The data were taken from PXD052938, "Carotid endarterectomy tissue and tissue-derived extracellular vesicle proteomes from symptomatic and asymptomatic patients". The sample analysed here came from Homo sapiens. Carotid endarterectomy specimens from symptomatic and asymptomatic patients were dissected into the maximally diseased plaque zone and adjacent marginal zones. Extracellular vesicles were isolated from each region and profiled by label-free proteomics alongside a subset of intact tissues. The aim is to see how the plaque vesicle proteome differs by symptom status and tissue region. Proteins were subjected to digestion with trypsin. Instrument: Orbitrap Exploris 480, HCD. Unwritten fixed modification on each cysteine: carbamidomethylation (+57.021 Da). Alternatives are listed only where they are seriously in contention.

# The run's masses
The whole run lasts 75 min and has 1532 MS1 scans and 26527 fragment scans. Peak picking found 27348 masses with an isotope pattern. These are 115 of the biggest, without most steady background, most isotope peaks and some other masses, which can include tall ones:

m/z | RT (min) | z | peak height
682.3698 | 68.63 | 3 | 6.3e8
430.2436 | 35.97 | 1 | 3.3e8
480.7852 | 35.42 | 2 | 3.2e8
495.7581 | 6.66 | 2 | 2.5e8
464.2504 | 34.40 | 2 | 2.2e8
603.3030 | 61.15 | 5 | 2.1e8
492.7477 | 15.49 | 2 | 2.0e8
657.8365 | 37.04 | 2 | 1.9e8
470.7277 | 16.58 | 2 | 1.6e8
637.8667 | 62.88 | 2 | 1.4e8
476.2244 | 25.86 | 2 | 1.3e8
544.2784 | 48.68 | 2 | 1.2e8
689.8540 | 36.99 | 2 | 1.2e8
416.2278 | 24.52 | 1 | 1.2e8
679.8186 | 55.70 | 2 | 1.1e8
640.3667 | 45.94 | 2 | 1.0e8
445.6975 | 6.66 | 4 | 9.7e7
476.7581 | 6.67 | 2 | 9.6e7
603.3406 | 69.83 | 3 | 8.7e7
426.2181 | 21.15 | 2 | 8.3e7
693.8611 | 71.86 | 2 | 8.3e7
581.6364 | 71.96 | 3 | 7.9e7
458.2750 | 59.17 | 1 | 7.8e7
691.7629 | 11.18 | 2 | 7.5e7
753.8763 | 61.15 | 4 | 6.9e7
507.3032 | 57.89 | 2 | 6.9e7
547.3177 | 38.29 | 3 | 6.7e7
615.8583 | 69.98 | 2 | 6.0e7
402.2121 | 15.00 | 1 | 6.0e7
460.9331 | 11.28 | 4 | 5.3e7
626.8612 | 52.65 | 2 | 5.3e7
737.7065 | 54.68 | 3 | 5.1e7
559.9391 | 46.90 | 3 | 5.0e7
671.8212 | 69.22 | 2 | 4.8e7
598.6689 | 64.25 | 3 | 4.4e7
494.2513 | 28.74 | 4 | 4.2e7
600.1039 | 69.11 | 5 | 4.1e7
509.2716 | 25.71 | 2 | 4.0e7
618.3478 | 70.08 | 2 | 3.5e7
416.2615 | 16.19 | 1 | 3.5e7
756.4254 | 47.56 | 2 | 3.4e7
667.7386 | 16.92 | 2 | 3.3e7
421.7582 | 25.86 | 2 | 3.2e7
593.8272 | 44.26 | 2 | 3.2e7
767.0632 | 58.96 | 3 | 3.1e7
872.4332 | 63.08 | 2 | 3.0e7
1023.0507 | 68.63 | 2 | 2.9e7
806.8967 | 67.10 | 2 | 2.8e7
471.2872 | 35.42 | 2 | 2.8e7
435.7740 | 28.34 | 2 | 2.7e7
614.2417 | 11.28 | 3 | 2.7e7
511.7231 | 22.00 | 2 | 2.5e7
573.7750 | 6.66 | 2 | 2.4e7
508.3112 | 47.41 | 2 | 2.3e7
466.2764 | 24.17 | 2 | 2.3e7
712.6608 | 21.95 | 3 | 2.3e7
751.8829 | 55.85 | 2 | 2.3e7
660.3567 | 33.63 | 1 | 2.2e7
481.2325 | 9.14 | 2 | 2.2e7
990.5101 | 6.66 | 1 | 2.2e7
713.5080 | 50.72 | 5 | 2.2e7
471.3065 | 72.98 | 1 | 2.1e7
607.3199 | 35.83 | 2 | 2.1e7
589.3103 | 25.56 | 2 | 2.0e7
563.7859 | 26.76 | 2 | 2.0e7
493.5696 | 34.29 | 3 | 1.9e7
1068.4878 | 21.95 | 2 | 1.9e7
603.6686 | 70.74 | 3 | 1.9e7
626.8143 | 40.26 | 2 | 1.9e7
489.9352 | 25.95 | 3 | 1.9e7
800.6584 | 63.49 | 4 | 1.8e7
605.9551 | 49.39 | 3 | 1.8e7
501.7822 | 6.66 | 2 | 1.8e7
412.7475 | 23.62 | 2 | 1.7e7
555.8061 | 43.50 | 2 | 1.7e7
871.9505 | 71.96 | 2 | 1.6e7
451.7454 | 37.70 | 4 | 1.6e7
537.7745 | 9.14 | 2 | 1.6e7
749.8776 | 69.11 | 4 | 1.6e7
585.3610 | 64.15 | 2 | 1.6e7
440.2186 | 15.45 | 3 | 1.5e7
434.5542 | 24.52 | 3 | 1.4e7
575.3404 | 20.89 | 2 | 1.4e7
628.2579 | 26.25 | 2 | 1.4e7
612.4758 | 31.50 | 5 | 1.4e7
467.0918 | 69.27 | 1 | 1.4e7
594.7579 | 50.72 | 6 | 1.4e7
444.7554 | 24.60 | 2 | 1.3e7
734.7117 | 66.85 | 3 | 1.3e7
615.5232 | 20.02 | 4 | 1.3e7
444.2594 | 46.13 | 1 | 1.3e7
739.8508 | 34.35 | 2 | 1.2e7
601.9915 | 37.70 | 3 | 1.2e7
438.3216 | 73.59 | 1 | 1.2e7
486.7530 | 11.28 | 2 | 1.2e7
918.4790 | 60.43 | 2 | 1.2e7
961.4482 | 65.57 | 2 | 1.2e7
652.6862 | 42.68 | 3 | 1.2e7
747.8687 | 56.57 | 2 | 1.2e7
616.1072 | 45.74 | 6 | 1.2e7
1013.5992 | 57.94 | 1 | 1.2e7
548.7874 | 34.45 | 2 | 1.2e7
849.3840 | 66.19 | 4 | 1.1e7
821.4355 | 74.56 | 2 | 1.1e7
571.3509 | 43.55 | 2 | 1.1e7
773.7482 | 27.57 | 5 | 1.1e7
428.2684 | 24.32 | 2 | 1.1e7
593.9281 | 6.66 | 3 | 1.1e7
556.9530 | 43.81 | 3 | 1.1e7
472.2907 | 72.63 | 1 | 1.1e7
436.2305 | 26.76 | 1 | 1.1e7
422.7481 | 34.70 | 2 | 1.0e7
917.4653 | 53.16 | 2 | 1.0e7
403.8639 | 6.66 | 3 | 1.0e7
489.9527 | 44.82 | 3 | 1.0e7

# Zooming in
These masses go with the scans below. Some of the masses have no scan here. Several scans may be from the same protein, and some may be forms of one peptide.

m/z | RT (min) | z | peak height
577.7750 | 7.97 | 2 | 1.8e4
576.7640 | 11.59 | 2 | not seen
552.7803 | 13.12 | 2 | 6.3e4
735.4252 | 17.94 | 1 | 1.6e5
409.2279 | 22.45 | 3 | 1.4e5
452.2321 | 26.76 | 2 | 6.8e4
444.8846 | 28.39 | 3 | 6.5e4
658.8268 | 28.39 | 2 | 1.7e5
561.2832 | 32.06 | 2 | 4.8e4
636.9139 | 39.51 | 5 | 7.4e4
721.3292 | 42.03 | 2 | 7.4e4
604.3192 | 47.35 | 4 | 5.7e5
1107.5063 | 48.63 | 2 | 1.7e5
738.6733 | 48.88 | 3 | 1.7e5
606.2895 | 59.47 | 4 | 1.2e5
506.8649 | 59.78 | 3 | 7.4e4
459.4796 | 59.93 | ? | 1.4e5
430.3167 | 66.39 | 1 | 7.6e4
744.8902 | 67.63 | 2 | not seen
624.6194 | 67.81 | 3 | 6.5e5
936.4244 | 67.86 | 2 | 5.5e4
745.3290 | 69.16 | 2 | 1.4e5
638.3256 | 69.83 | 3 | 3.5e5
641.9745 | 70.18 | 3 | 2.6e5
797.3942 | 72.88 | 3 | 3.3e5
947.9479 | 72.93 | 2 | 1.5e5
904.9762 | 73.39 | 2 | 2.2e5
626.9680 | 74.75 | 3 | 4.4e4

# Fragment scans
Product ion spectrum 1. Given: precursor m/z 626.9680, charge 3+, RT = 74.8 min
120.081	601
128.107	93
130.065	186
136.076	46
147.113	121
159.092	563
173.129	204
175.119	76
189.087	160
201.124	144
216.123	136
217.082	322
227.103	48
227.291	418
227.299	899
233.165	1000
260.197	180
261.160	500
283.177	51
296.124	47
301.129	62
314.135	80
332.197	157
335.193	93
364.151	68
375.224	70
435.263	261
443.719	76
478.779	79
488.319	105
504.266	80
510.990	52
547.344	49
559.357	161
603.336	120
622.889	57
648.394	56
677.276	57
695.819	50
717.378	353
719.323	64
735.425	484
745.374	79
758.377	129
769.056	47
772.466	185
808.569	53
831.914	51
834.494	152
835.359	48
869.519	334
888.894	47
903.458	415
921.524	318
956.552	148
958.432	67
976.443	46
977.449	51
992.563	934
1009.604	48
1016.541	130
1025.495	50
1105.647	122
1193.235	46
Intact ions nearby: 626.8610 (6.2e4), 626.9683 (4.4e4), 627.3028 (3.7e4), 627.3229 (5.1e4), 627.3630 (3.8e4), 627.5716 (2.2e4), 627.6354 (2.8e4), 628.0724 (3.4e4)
Candidates: {"SEFPESWLWNVEDLK": "secure"}
Source protein: Complement C3 (C3, P01024)
Annotation: 120.08 (imm(F)), 147.11 (y_1), 159.09 (imm(W)), 189.09 (a_2), 217.08 (b_2), 260.20 (y_2), 296.12 (internal PES-H2O), 314.14 (internal PES), 364.15 (b_3), 375.22 (y_3), 443.72 (y_7-NH3++), 504.27 (y_4), 603.34 (y_5), 677.28 (b_6), 717.38 (y_6), 758.38 (y_12++), 831.91 (y_13++), 903.46 (y_7), 958.43 (b_8-H2O), 976.44 (b_8), 977.45 (b_8 M+1), 1016.54 (y_8)
Looks chimeric with: FLASVSTVLTSK (2+), giving 261.16 (b_2), 332.20 (b_3), 335.19 (y_3), 547.34 (y_5), 648.39 (y_6), 735.43 (y_7), 834.49 (y_8), 921.52 (y_9), 992.56 (y_10), 1105.65 (y_11)

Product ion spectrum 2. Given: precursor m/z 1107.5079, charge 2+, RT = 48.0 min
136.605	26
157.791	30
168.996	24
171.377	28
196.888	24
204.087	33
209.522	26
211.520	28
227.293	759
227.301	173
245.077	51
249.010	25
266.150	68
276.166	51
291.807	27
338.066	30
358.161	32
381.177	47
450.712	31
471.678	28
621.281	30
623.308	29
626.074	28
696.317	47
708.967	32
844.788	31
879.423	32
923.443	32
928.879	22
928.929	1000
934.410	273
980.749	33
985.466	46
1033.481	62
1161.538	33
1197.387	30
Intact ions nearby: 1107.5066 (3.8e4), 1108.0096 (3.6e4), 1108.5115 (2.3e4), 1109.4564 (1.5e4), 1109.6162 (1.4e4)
Candidates: {"EDIPPADLSDQVPDTESETR": "probable"}
Source protein: Complement C3 (C3, P01024)
Annotation: 245.08 (b_2), 266.15 (internal PPA), 276.17 (y_2), 358.16 (b_3), 381.18 (internal PPAD), 621.28 (y_5), 623.31 (b_6), 928.93 (y_17++), 934.41 (y_8), 985.47 (y_18++), 1033.48 (y_9), 1161.54 (y_10)

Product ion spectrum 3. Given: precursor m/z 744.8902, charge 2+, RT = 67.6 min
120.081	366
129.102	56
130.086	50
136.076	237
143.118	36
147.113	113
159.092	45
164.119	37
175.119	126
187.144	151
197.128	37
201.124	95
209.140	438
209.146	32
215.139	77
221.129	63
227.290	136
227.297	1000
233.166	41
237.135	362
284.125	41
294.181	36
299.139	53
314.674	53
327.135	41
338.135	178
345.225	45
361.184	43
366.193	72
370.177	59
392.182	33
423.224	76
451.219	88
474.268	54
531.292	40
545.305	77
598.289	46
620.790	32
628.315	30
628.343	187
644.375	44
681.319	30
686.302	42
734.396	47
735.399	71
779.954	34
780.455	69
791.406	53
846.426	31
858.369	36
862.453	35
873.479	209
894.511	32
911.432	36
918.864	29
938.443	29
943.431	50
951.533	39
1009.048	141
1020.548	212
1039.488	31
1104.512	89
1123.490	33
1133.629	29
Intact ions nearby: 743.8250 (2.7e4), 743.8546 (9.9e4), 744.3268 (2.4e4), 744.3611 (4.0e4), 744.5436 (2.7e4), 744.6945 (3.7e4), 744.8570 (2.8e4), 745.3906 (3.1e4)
Candidates: {"EPELFQTVAEGLR": "secure"}
Source protein: EH domain-containing protein 1 (EHD1, Q9H4M9)
Annotation: 120.08 (imm(F)), 175.12 (y_1), 338.14 (b_3-H2O), 345.23 (y_3), 451.22 (b_4-H2O), 474.27 (y_4), 545.31 (y_5), 598.29 (b_5-H2O), 644.38 (y_6), 873.48 (y_8), 1020.55 (y_9), 1133.63 (y_10)

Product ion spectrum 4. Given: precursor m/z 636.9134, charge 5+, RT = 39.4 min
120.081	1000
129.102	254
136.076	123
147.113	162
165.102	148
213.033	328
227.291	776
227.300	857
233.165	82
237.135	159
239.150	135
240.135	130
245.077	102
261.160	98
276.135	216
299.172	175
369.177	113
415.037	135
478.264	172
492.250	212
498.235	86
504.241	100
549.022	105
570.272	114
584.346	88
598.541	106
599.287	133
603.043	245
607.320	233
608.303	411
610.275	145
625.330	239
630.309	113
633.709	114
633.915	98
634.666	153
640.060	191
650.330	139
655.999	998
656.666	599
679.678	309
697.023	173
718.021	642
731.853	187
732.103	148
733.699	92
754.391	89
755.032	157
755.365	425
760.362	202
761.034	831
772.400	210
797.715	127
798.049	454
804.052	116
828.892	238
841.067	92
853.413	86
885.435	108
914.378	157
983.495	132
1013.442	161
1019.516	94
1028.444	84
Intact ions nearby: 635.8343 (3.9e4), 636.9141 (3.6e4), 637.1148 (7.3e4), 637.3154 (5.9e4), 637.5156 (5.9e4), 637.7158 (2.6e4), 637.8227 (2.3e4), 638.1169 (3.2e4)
Candidates: {"QKPDGVFQEDAPVIHQEM[+15.9949]IGGLRN[+0.9840]NNEK": "uncertain", "QKPDGVFQEDAPVIHQ[+0.9840]EM[+15.9949]IGGLRNNNEK": "outside chance", "QKPDGVFQEDAPVIHQEM[+15.9949]IGGLRNN[+0.9840]NEK": "outside chance", "QKPDGVFQEDAPVIHQEM[+15.9949]IGGLRNNN[+0.9840]EK": "outside chance"}
These differ only in where the modification sits.
Source protein: Complement C3 (C3, P01024)
Annotation, assuming the first: 120.08 (b_2-H2O++), 129.10 (y_1-H2O), 147.11 (y_1), 239.15 (b_2-H2O), 240.14 (b_2-NH3), 245.08 (internal ED), 276.14 (internal FQ), 369.18 (internal PDGV), 504.24 (y_4), 607.32 (b_6-H2O), 608.30 (b_6-NH3), 625.33 (b_6), 656.00 (y_17+++), 679.68 (y_18+++), 718.02 (y_19+++), 754.39 (b_7-H2O), 755.37 (b_7-NH3), 760.36 (y_13++), 761.03 (y_20+++), 772.40 (b_7), 828.89 (y_14++), 885.44 (y_15++), 983.50 (y_17++)

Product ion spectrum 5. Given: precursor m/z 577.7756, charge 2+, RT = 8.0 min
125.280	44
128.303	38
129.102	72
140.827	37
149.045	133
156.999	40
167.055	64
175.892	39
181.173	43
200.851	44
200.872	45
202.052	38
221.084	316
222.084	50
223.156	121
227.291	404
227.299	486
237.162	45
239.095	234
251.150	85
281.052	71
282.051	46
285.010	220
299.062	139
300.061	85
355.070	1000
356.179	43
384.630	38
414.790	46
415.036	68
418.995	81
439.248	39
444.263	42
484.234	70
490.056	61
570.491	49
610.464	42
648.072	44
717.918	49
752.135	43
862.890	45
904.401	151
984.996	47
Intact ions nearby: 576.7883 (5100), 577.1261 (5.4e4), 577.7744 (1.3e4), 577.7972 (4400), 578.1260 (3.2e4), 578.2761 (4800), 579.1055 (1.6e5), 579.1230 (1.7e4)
Candidates: {"IHIEENEDR": "uncertain"}
Source protein: Tetratricopeptide repeat protein 17 (TTC17, Q96AE7), if the peptide is right
Annotation: 223.16 (a_2), 251.15 (b_2), 904.40 (y_7)

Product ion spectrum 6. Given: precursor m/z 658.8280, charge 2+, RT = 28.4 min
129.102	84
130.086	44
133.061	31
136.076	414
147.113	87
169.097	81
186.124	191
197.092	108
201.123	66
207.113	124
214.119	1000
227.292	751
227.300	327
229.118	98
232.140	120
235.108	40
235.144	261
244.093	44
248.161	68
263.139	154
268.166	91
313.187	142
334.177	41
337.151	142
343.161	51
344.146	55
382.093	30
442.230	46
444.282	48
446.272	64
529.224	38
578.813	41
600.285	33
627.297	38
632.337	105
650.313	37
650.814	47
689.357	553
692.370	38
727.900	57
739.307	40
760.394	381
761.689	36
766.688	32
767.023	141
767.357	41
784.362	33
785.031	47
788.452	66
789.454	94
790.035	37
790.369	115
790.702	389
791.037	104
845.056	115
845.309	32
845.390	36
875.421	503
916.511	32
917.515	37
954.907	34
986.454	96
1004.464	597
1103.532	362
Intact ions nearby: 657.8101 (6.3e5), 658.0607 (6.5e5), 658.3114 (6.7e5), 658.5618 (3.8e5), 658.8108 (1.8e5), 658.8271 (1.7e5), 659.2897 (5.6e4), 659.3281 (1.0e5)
Candidates: {"VNVEDAGGETLGR": "secure"}
Source protein: Hemoglobin subunit gamma-2 (HBG2, P69892) (or a close relative)
Annotation: 186.12 (a_2), 197.09 (b_2-NH3), 201.12 (internal VE-CO), 214.12 (b_2), 229.12 (internal VE), 232.14 (y_2), 244.09 (internal DAG), 313.19 (b_3), 343.16 (internal NVE), 344.15 (internal VED), 442.23 (b_4), 446.27 (y_4), 600.29 (y_12-H2O++), 632.34 (y_6), 650.31 (prec-NH3++), 650.81 (prec-NH3++ M+1), 689.36 (y_7), 760.39 (y_8), 875.42 (y_9), 986.45 (y_10-H2O), 1004.46 (y_10), 1103.53 (y_11)

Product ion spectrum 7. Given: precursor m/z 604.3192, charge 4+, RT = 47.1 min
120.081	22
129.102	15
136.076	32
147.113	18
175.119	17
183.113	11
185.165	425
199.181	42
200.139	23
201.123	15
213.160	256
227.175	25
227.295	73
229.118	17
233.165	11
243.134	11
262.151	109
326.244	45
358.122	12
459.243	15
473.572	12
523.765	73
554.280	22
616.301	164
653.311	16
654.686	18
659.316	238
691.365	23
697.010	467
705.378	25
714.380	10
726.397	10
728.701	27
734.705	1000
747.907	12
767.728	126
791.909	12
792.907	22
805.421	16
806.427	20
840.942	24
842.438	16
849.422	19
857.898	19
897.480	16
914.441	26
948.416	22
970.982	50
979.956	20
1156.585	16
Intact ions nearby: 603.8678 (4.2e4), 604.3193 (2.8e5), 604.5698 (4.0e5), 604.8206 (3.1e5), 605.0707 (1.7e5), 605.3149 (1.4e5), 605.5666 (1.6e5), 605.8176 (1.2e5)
Candidates: {"LVILEGELERSEERAEVAESR": "secure"}
Source protein: a variant or close relative of Tropomyosin beta chain (TPM2, P07951)
Annotation: 175.12 (y_1), 185.17 (a_2), 199.18 (internal IL-CO), 201.12 (internal EV-CO), 213.16 (b_2), 227.18 (internal IL), 229.12 (internal EV), 243.13 (internal LE), 262.15 (y_2), 326.24 (b_3), 459.24 (y_8++), 473.57 (y_12+++), 523.77 (y_9++), 554.28 (y_14+++), 616.30 (y_16+++), 659.32 (y_17+++), 697.01 (y_18+++), 734.71 (y_19+++), 767.73 (y_20+++), 805.42 (prec+++), 979.96 (y_17-NH3++)

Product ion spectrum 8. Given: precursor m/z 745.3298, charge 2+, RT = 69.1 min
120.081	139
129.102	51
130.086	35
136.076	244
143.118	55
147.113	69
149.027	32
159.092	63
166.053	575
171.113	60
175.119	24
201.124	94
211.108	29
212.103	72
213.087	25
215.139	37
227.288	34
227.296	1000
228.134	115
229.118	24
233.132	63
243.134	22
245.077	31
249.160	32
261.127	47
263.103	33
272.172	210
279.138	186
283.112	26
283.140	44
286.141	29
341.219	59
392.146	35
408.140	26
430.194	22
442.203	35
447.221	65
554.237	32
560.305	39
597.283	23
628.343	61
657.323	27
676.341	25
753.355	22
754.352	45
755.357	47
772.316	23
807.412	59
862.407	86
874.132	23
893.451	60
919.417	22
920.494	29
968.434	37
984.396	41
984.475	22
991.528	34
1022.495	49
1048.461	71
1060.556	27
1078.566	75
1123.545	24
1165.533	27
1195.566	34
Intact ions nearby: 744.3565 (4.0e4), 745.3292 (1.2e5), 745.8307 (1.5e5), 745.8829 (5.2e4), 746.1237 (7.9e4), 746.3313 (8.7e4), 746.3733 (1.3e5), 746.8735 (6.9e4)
Candidates: {"VQLSNDFDEYIM[+15.9949]": "secure"}
Source protein: Complement C3 (C3, P01024)
Annotation: 120.08 (imm(F)), 136.08 (imm(Y)), 166.05 (y_1), 211.11 (b_2-NH3), 215.14 (y_2-CH4SO), 228.13 (b_2), 261.13 (y_2-H2O), 279.14 (y_2), 341.22 (b_3), 392.15 (internal FDE), 408.14 (internal DEY), 430.19 (internal LSND), 442.20 (y_3), 657.32 (b_6), 919.42 (b_8), 1048.46 (b_9)

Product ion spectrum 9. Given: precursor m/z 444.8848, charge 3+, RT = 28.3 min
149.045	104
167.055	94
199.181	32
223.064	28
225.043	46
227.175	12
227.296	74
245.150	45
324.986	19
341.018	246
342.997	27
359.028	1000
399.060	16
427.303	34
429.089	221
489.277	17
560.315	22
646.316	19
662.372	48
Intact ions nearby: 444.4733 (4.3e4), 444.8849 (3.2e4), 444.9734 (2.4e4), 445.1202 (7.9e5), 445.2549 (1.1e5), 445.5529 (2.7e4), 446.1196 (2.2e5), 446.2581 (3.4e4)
Candidates: {"ATDAEADVASLNR": "uncertain"}
Source protein: Tropomyosin beta chain (TPM2, P07951) (or a close relative), if the peptide is right
Annotation: 489.28 (y_4), 560.32 (y_5)

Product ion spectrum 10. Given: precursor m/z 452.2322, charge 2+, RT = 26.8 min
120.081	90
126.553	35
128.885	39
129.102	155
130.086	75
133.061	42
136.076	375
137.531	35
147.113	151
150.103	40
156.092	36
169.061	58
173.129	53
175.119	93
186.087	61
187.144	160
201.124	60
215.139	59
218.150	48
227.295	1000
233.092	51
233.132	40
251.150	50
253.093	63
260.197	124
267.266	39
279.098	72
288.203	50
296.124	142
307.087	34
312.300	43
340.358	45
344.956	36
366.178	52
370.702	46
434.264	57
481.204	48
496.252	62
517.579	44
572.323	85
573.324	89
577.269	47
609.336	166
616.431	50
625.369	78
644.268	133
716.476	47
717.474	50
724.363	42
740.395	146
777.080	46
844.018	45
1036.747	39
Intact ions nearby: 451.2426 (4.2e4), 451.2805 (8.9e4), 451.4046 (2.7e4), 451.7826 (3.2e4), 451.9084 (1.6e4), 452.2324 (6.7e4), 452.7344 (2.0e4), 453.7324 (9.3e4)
Candidates: {"DIHDYIK": "probable"}
Source protein: Protein unc-13 homolog C (UNC13C, Q8NB66)
Annotation: 129.10 (y_1-H2O), 130.09 (y_1-NH3), 136.08 (imm(Y)), 147.11 (y_1), 201.12 (a_2), 260.20 (y_2), 366.18 (b_3), 481.20 (b_4), 644.27 (b_5)

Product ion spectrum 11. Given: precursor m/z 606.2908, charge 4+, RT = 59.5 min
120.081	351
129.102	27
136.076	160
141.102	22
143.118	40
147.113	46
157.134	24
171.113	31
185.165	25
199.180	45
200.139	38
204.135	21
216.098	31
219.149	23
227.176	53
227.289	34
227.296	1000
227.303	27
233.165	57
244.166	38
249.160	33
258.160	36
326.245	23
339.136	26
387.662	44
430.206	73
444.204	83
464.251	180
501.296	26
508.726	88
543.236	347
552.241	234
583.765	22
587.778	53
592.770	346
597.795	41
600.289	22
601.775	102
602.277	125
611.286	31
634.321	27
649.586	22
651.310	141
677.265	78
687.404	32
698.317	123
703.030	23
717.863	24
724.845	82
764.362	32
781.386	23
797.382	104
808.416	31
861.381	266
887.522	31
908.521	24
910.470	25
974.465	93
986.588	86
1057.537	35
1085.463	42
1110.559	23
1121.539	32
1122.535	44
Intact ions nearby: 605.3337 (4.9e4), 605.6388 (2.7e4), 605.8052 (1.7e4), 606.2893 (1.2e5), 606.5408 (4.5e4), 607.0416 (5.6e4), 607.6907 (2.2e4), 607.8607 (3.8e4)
Candidates: {"HTHEGDPLESVVFIYSM[+15.9949]PGYK": "secure"}
Source protein: Twinfilin-2 (TWF2, Q6IBS0)
Annotation: 120.08 (imm(F)), 129.10 (y_1-H2O), 136.08 (imm(Y)), 147.11 (y_1), 339.14 (b_6++), 387.66 (b_7++), 444.20 (b_8++), 464.25 (y_4), 508.73 (b_9++), 543.24 (b_10-H2O++), 552.24 (b_10++), 592.77 (b_11-H2O++), 601.78 (b_11++), 602.28 (b_11++ M+1), 611.29 (y_5), 634.32 (y_6-CH4SO), 651.31 (b_12++), 677.27 (b_6), 698.32 (y_6), 724.85 (b_13++), 781.39 (b_14++), 797.38 (y_7-CH4SO), 861.38 (y_7), 910.47 (y_8-CH4SO), 974.47 (y_8), 1057.54 (y_9-CH4SO), 1085.46 (b_10-H2O), 1121.54 (y_9), 1122.54 (y_9 M+1)

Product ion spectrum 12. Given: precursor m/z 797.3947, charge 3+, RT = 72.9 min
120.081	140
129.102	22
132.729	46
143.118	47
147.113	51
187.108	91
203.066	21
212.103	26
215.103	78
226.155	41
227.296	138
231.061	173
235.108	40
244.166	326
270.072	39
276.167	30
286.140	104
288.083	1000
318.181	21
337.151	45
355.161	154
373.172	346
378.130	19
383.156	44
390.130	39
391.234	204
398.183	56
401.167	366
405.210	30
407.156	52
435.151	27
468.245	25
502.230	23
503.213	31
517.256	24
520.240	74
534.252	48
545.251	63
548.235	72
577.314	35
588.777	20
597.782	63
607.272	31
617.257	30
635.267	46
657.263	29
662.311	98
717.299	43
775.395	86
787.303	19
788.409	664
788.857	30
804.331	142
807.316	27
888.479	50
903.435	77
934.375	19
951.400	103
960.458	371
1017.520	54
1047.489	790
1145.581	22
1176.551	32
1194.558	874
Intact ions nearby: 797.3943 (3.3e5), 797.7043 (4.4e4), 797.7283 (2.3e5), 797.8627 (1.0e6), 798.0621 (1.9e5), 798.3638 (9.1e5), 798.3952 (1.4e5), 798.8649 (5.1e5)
Candidates: {"DVASLSSQLQDTQELLQEETR": "secure"}
Source protein: Myosin-11 (MYH11, P35749)
Annotation: 187.11 (a_2), 215.10 (b_2), 276.17 (y_2), 286.14 (b_3), 355.16 (b_4-H2O), 373.17 (b_4), 405.21 (y_3), 468.25 (b_5-H2O), 534.25 (y_4), 662.31 (y_5), 775.40 (y_6), 888.48 (y_7), 1017.52 (y_8), 1145.58 (y_9)

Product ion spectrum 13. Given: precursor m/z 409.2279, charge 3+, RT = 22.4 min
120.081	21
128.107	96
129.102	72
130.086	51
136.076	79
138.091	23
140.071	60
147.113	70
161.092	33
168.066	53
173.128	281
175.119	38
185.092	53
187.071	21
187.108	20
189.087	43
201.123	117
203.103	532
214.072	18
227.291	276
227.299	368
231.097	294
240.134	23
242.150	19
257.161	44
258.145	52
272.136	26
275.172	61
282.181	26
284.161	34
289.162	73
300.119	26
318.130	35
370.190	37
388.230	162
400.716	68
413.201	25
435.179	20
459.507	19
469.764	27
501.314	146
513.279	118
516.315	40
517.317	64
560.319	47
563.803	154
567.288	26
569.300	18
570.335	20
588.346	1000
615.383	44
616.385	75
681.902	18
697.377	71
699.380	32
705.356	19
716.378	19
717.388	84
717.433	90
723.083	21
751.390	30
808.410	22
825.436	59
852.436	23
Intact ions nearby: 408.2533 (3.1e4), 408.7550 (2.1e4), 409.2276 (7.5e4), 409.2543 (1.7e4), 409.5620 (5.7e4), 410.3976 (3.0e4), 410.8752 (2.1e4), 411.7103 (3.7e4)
Candidates: {"VTSIQHWVQK": "secure"}
Source protein: Haptoglobin-related protein (HPR, P00739)
Annotation: 129.10 (y_1-H2O), 130.09 (y_1-NH3), 138.09 (y_2++), 147.11 (y_1), 173.13 (a_2), 201.12 (b_2), 257.16 (y_2-H2O), 258.15 (y_2-NH3), 275.17 (y_2), 469.76 (y_7++), 513.28 (y_8++), 560.32 (y_4), 563.80 (y_9++), 697.38 (y_5), 808.41 (y_6-NH3), 825.44 (y_6), 852.44 (b_7)

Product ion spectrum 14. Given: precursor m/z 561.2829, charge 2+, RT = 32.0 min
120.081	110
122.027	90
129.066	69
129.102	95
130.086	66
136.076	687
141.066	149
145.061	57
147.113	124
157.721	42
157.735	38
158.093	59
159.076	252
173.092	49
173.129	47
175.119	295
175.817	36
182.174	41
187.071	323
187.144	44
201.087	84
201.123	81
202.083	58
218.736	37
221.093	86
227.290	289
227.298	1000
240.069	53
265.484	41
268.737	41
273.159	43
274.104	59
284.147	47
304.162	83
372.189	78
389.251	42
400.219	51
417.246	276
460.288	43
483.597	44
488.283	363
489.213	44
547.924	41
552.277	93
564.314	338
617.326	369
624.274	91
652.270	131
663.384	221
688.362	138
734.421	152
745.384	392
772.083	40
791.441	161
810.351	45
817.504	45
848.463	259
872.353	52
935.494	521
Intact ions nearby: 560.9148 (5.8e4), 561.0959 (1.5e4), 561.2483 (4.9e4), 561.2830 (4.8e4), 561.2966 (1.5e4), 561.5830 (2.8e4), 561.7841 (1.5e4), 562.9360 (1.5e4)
Candidates: {"GESGGAVFLER": "secure"}
Source protein: Complement C2 (C2, P06681)
Annotation: 120.08 (imm(F)), 158.09 (y_1-NH3), 159.08 (a_2), 175.12 (y_1), 187.07 (b_2), 202.08 (internal SGG), 274.10 (b_3), 304.16 (y_2), 400.22 (y_3-NH3), 417.25 (y_3), 552.28 (prec-H2O++), 564.31 (y_4), 663.38 (y_5), 734.42 (y_6), 791.44 (y_7), 848.46 (y_8), 935.49 (y_9)

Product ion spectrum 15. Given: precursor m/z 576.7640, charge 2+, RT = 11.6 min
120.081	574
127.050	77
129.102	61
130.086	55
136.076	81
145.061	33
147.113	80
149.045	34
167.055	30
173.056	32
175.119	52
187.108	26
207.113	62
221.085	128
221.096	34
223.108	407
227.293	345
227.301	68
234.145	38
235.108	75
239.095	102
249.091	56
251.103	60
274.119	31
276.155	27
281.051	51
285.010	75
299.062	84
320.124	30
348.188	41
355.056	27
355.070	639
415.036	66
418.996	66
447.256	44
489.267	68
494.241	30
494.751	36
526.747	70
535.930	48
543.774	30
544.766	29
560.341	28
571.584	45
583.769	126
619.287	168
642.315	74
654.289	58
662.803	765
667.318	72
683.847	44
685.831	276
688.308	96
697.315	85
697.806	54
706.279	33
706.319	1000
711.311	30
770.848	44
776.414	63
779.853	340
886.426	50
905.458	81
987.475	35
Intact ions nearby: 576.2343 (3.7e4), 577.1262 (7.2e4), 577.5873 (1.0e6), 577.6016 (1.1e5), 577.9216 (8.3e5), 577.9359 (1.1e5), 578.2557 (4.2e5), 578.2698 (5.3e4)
Candidates: {"SDM[+15.9949]DQIVNSK": "probable"}
Source protein: Protein Niban 1 (NIBAN1, Q9BZQ8)
Annotation: 129.10 (y_1-H2O), 130.09 (y_1-NH3), 147.11 (y_1), 234.15 (y_2), 348.19 (y_3), 447.26 (y_4), 544.77 (prec-CH4SO++), 560.34 (y_5), 706.28 (b_6)

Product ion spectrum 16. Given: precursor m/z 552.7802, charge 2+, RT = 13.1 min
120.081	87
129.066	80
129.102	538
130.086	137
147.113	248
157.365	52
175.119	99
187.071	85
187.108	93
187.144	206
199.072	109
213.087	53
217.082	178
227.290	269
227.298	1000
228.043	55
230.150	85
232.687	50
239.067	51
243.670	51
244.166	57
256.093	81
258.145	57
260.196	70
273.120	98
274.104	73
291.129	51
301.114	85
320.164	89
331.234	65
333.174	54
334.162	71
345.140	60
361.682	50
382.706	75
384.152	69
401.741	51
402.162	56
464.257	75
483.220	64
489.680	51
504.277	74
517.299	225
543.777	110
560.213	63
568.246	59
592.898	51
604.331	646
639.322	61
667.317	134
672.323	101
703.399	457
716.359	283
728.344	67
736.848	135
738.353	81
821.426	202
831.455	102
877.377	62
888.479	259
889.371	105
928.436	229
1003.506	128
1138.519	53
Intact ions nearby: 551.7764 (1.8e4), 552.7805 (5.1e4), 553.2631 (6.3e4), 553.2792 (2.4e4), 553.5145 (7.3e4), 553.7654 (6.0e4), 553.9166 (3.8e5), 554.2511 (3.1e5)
Candidates: {"TDGQVSGEAIK": "secure"}
Source protein: Versican core protein (VCAN, P13611)
Annotation: 129.10 (y_1-H2O), 130.09 (y_1-NH3), 147.11 (y_1), 199.07 (b_2-H2O), 217.08 (b_2), 256.09 (b_3-H2O), 260.20 (y_2), 274.10 (b_3), 301.11 (internal DGQ), 331.23 (y_3), 345.14 (internal SGEA), 384.15 (b_4-H2O), 402.16 (b_4), 483.22 (b_5-H2O), 517.30 (y_5), 543.78 (prec-H2O++), 604.33 (y_6), 703.40 (y_7), 831.46 (y_8), 888.48 (y_9), 1003.51 (y_10)

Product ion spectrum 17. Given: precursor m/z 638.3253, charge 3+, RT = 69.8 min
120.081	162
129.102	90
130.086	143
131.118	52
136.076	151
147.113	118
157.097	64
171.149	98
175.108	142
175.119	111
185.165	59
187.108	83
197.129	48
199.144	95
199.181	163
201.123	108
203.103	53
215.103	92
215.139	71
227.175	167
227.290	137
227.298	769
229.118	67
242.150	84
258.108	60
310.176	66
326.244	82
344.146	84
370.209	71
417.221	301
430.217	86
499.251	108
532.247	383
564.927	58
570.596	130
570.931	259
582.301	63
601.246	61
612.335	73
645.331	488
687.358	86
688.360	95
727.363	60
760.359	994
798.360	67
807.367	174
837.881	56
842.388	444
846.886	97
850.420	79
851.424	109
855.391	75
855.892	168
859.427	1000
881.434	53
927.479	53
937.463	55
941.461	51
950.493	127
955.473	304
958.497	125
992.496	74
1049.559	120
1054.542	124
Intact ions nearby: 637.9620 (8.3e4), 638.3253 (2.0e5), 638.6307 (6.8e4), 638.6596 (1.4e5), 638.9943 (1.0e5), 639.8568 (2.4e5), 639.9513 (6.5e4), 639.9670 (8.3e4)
Candidates: {"LQQELDDLVVDLDNQR": "secure"}
Source protein: Myosin-11 (MYH11, P35749)
Annotation: 171.15 (internal VV-CO), 175.12 (y_1), 187.11 (internal VD-CO), 199.14 (internal VV), 201.12 (internal LD-CO), 215.10 (internal VD), 229.12 (internal LD), 242.15 (b_2), 258.11 (internal QE), 344.15 (internal LDD), 370.21 (b_3), 417.22 (y_3), 430.22 (y_7++), 499.25 (b_4), 532.25 (y_4), 612.34 (b_5), 645.33 (y_5), 727.36 (b_6), 760.36 (y_6), 842.39 (b_7), 859.43 (y_7), 927.48 (a_8), 937.46 (b_8-H2O), 941.46 (y_8-NH3), 955.47 (b_8), 958.50 (y_8), 1054.54 (b_9)

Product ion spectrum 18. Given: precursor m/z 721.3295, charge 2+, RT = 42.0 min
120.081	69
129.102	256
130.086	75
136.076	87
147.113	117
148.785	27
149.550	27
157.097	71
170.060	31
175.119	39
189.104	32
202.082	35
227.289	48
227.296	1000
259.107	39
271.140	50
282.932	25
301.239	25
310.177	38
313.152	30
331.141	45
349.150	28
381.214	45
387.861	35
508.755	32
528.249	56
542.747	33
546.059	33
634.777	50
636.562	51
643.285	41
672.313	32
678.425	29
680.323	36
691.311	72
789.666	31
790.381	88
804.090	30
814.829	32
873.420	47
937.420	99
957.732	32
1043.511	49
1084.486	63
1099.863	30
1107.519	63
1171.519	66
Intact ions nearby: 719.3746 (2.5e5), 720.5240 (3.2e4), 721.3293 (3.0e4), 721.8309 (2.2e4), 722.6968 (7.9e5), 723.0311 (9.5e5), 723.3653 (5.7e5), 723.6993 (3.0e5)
Candidates: {"GVNSFM[+15.9949]VYM[+15.9949]AYK": "secure"}
Source protein: Dihydropyrimidinase-related protein 3 (DPYSL3, Q14195)
Annotation: 120.08 (imm(F)), 129.10 (a_2), 130.09 (y_1-NH3), 136.08 (imm(Y)), 147.11 (y_1), 157.10 (b_2), 202.08 (internal NS), 271.14 (b_3), 310.18 (y_2), 331.14 (internal NSF-H2O), 349.15 (internal NSF), 381.21 (y_3), 528.25 (y_4), 542.75 (y_8++), 634.78 (y_10-NH3++), 643.29 (y_10++), 691.31 (y_5), 790.38 (y_6), 873.42 (y_7-CH4SO), 937.42 (y_7), 1084.49 (y_8), 1107.52 (y_9-CH4SO), 1171.52 (y_9)

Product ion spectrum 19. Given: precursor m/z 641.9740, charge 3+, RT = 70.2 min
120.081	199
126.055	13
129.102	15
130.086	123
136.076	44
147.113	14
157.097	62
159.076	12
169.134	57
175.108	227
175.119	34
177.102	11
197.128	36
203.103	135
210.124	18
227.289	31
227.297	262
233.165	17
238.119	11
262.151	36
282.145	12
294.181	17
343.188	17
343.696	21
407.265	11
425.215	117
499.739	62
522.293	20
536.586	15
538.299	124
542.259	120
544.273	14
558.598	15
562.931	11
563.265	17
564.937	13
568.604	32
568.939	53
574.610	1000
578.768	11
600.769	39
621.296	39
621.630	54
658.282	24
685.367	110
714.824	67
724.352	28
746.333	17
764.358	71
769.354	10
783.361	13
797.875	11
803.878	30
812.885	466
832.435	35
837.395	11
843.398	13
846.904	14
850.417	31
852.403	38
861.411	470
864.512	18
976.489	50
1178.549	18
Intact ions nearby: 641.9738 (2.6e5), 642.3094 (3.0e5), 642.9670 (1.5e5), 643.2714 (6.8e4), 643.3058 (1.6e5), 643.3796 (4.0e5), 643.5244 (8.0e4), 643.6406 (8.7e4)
Candidates: {"TTPPVLDSDGSFFLYSR plus a sodium ion in place of a proton (+21.982 Da), site not determined": "probable"}
Source protein: Immunoglobulin heavy constant gamma 4 (IGHG4, P01861)
Annotation: 120.08 (imm(F)), 136.08 (imm(Y)), 169.13 (internal PV-CO), 175.11 (a_2), 175.12 (y_1), 197.13 (internal PV), 203.10 (b_2), 262.15 (y_2), 282.15 (b_3-H2O), 294.18 (internal PPV), 343.19 (y_5++), 407.27 (internal PPVL), 425.22 (y_3), 538.30 (y_4), 542.26 (y_14+++), 544.27 (internal PPVLD[+21.9819]), 574.61 (y_15+++), 658.28 (y_11++), 685.37 (y_5), 714.82 (y_12++), 764.36 (y_13++), 803.88 (y_14-H2O++), 812.89 (y_14++), 832.44 (y_6), 852.40 (y_15-H2O++), 861.41 (y_15++), 976.49 (y_8), 1178.55 (y_10)

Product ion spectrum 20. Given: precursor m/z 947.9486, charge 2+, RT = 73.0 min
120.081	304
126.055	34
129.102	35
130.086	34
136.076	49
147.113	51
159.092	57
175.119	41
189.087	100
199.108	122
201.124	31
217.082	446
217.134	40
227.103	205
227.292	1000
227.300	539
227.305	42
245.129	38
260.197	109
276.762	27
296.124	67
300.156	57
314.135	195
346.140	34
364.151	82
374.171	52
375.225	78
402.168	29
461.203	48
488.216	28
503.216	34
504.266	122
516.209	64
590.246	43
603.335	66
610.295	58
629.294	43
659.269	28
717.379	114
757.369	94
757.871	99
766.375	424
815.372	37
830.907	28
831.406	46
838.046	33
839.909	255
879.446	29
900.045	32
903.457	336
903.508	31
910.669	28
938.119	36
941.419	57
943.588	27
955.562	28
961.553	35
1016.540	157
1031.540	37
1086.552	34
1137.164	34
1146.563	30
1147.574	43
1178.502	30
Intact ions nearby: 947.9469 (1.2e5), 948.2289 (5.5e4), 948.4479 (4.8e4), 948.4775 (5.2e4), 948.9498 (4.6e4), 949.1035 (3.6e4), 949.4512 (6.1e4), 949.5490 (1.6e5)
Relative to scan 1, this peptide measures about 16.00 Da heavier. Recurring here: that scan's y_1, y_2, y_3, y_4, y_5, y_6, y_7 and y_8. Moved by the same mass, divided by the ion's charge: that scan's y_12++ to 766.38, y_13++ to 839.91.
Candidates: {"SEFPESW[+15.9949]LWNVEDLK": "favoured"}
Source protein: Complement C3 (C3, P01024), if the peptide is right
Annotation: 120.08 (imm(F)), 129.10 (y_1-H2O), 130.09 (y_1-NH3), 147.11 (y_1), 159.09 (imm(W)), 189.09 (a_2), 199.11 (internal PE-CO), 217.08 (b_2), 217.13 (internal FP-CO), 227.10 (internal PE), 245.13 (internal FP), 260.20 (y_2), 296.12 (internal PES-H2O), 314.14 (internal PES), 346.14 (b_3-H2O), 364.15 (b_3), 374.17 (internal EFP), 375.23 (y_3), 461.20 (b_4), 503.22 (internal EFPE), 504.27 (y_4), 516.21 (internal PESW[+15.9949]), 590.25 (b_5), 603.34 (y_5), 629.29 (internal PESW[+15.9949]L), 659.27 (b_6-H2O), 717.38 (y_6), 757.37 (y_12-H2O++), 757.87 (y_12-H2O++ M+1), 766.38 (y_12++), 815.37 (internal PESW[+15.9949]LW), 830.91 (y_13-H2O++), 831.41 (y_13-H2O++ M+1), 839.91 (y_13++), 903.46 (y_7), 1016.54 (y_8)

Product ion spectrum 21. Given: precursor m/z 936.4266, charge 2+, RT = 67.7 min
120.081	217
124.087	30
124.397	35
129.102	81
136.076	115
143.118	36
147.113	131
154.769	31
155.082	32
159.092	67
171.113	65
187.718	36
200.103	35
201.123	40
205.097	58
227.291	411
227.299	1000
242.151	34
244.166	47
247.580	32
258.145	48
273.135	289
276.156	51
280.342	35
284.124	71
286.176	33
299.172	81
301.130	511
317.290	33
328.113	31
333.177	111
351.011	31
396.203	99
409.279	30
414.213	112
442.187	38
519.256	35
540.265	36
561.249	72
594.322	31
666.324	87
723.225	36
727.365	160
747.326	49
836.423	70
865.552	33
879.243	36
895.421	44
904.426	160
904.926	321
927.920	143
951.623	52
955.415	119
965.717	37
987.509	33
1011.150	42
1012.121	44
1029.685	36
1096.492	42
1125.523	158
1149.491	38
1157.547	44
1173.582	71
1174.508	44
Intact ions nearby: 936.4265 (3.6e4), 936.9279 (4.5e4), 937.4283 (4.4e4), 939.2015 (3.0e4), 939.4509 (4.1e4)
Candidates: {"HYLM[+15.9949]WGLSSDFWGEK": "secure"}
Source protein: Complement C3 (C3, P01024)
Annotation: 120.08 (imm(F)), 129.10 (y_1-H2O), 136.08 (imm(Y)), 147.11 (y_1), 159.09 (imm(W)), 258.15 (y_2-H2O), 273.14 (a_2), 276.16 (y_2), 301.13 (b_2), 333.18 (y_3), 396.20 (b_3-H2O), 414.21 (b_3), 519.26 (y_4), 561.25 (b_4), 666.32 (y_5), 747.33 (b_5), 904.43 (prec-CH4SO++), 904.93 (prec-CH4SO++ M+1), 927.92 (prec-NH3++), 955.42 (y_8), 1125.52 (y_10)

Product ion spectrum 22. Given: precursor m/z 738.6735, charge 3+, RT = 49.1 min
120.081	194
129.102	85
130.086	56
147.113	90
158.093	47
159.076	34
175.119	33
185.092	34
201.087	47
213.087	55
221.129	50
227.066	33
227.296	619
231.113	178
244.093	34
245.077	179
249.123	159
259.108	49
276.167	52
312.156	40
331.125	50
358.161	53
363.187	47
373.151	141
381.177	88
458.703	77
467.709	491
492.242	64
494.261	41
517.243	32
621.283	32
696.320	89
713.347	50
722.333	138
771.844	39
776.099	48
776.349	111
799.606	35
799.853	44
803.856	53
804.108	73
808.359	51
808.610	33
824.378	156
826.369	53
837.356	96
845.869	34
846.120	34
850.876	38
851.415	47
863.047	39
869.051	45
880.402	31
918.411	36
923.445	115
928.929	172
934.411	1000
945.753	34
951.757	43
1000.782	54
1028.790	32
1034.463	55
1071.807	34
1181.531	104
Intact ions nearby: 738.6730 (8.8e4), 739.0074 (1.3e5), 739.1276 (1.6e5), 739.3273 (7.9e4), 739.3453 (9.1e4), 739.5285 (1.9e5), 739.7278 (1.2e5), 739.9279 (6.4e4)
The same neutral mass as scan 2, in a different charge state. Shared peaks include that scan's b_2, b_3, y_2, y_5, y_8 and y_17++.
Candidates: {"EDIPPADLSDQVPDTESETR": "secure"}
Source protein: Complement C3 (C3, P01024)
Annotation: 158.09 (y_1-NH3), 175.12 (y_1), 185.09 (internal PD-CO), 213.09 (internal PD), 227.07 (b_2-H2O), 244.09 (internal DQ), 245.08 (b_2), 276.17 (y_2), 312.16 (internal VPD), 331.13 (internal SDQ), 358.16 (b_3), 381.18 (internal PPAD), 458.70 (y_8-H2O++), 467.71 (y_8++), 492.24 (y_4), 494.26 (internal PPADL), 517.24 (y_9++), 621.28 (y_5), 722.33 (y_6), 837.36 (y_7), 851.42 (b_8), 880.40 (y_16++), 928.93 (y_17++), 934.41 (y_8), 1034.46 (y_19-NH3++), 1181.53 (b_11)

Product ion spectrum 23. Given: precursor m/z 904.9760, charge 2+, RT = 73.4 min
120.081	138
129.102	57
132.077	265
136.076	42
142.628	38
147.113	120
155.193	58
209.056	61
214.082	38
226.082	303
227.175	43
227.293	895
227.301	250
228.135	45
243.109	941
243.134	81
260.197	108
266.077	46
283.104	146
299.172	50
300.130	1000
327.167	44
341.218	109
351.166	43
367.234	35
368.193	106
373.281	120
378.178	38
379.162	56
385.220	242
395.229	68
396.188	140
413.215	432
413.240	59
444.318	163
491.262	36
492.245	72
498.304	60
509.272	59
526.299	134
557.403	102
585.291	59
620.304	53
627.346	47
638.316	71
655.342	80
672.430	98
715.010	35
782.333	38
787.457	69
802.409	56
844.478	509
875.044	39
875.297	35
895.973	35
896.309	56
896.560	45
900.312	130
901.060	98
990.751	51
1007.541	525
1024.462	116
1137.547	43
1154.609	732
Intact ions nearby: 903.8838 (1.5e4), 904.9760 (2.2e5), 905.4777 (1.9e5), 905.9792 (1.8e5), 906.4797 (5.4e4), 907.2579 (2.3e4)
Candidates: {"NQGILEFYGDDIALLK": "secure"}
Source protein: Complement C2 (C2, P06681)
Annotation: 120.08 (imm(F)), 129.10 (y_1-H2O), 136.08 (imm(Y)), 147.11 (y_1), 226.08 (b_2-NH3), 227.18 (internal IL), 243.11 (b_2), 243.13 (internal LE), 260.20 (y_2), 283.10 (b_3-NH3), 299.17 (internal QGI), 300.13 (b_3), 373.28 (y_3), 385.22 (a_4), 396.19 (b_4-NH3), 413.22 (b_4), 413.24 (internal GILE), 444.32 (y_4), 498.30 (a_5), 509.27 (b_5-NH3), 526.30 (b_5), 557.40 (y_5), 627.35 (a_6), 638.32 (b_6-NH3), 655.34 (b_6), 672.43 (y_6), 787.46 (y_7), 802.41 (b_7), 844.48 (y_8), 895.97 (prec-H2O++), 1007.54 (y_9), 1154.61 (y_10)

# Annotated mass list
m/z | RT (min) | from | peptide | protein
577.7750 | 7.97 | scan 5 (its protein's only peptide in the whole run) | IHIEENEDR (uncertain) | TTC17, if the peptide is right (rests on one peptide)
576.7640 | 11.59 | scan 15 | SDM[+15.9949]DQIVNSK | NIBAN1
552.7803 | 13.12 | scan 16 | TDGQVSGEAIK | VCAN
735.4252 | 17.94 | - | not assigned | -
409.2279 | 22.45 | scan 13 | VTSIQHWVQK | HPR
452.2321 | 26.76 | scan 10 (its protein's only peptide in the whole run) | DIHDYIK | UNC13C (rests on one peptide)
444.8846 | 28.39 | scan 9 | ATDAEADVASLNR (uncertain) | TPM2 (or a close relative), if the peptide is right
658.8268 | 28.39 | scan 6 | VNVEDAGGETLGR | HBG2 (or a close relative)
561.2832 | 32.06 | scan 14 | GESGGAVFLER | C2
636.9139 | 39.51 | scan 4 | QKPDGVFQEDAPVIHQEM[+15.9949]IGGLRN[+0.9840]NNEK (site uncertain) | C3
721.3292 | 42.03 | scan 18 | GVNSFM[+15.9949]VYM[+15.9949]AYK | DPYSL3
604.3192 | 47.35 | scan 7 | LVILEGELERSEERAEVAESR | a variant or close relative of TPM2
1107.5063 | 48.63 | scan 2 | EDIPPADLSDQVPDTESETR | C3
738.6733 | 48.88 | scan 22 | EDIPPADLSDQVPDTESETR | C3
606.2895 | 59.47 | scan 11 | HTHEGDPLESVVFIYSM[+15.9949]PGYK | TWF2
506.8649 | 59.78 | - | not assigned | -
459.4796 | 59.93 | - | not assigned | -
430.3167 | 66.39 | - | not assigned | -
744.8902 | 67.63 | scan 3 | EPELFQTVAEGLR | EHD1
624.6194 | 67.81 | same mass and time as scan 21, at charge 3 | HYLM[+15.9949]WGLSSDFWGEK | C3
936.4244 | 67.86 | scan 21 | HYLM[+15.9949]WGLSSDFWGEK | C3
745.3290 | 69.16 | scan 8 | VQLSNDFDEYIM[+15.9949] | C3
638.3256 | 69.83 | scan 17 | LQQELDDLVVDLDNQR | MYH11
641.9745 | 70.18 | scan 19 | TTPPVLDSDGSFFLYSR plus a sodium ion in place of a proton (+21.982 Da), site not determined | IGHG4
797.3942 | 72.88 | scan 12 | DVASLSSQLQDTQELLQEETR | MYH11
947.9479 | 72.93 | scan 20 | SEFPESW[+15.9949]LWNVEDLK (uncertain) | C3, if the peptide is right
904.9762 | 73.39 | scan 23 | NQGILEFYGDDIALLK | C2
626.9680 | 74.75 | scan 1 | SEFPESWLWNVEDLK | C3

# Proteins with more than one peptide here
- Scans 1, 2, 4, 8, 21 and 22: 5 peptides of Complement C3 (C3, P01024). These scans cover residues 765-779, 960-979, 1112-1139, 1552-1563 and 1601-1615 of its 1663 residues. Scan 20 may belong here too.
- Scans 12 and 17: 2 peptides of Myosin-11 (MYH11, P35749). These scans cover residues 1309-1329 and 1425-1440 of its 1972 residues.
- Scans 14 and 23: 2 peptides of Complement C2 (C2, P06681). These scans cover residues 551-566 and 677-687 of its 752 residues.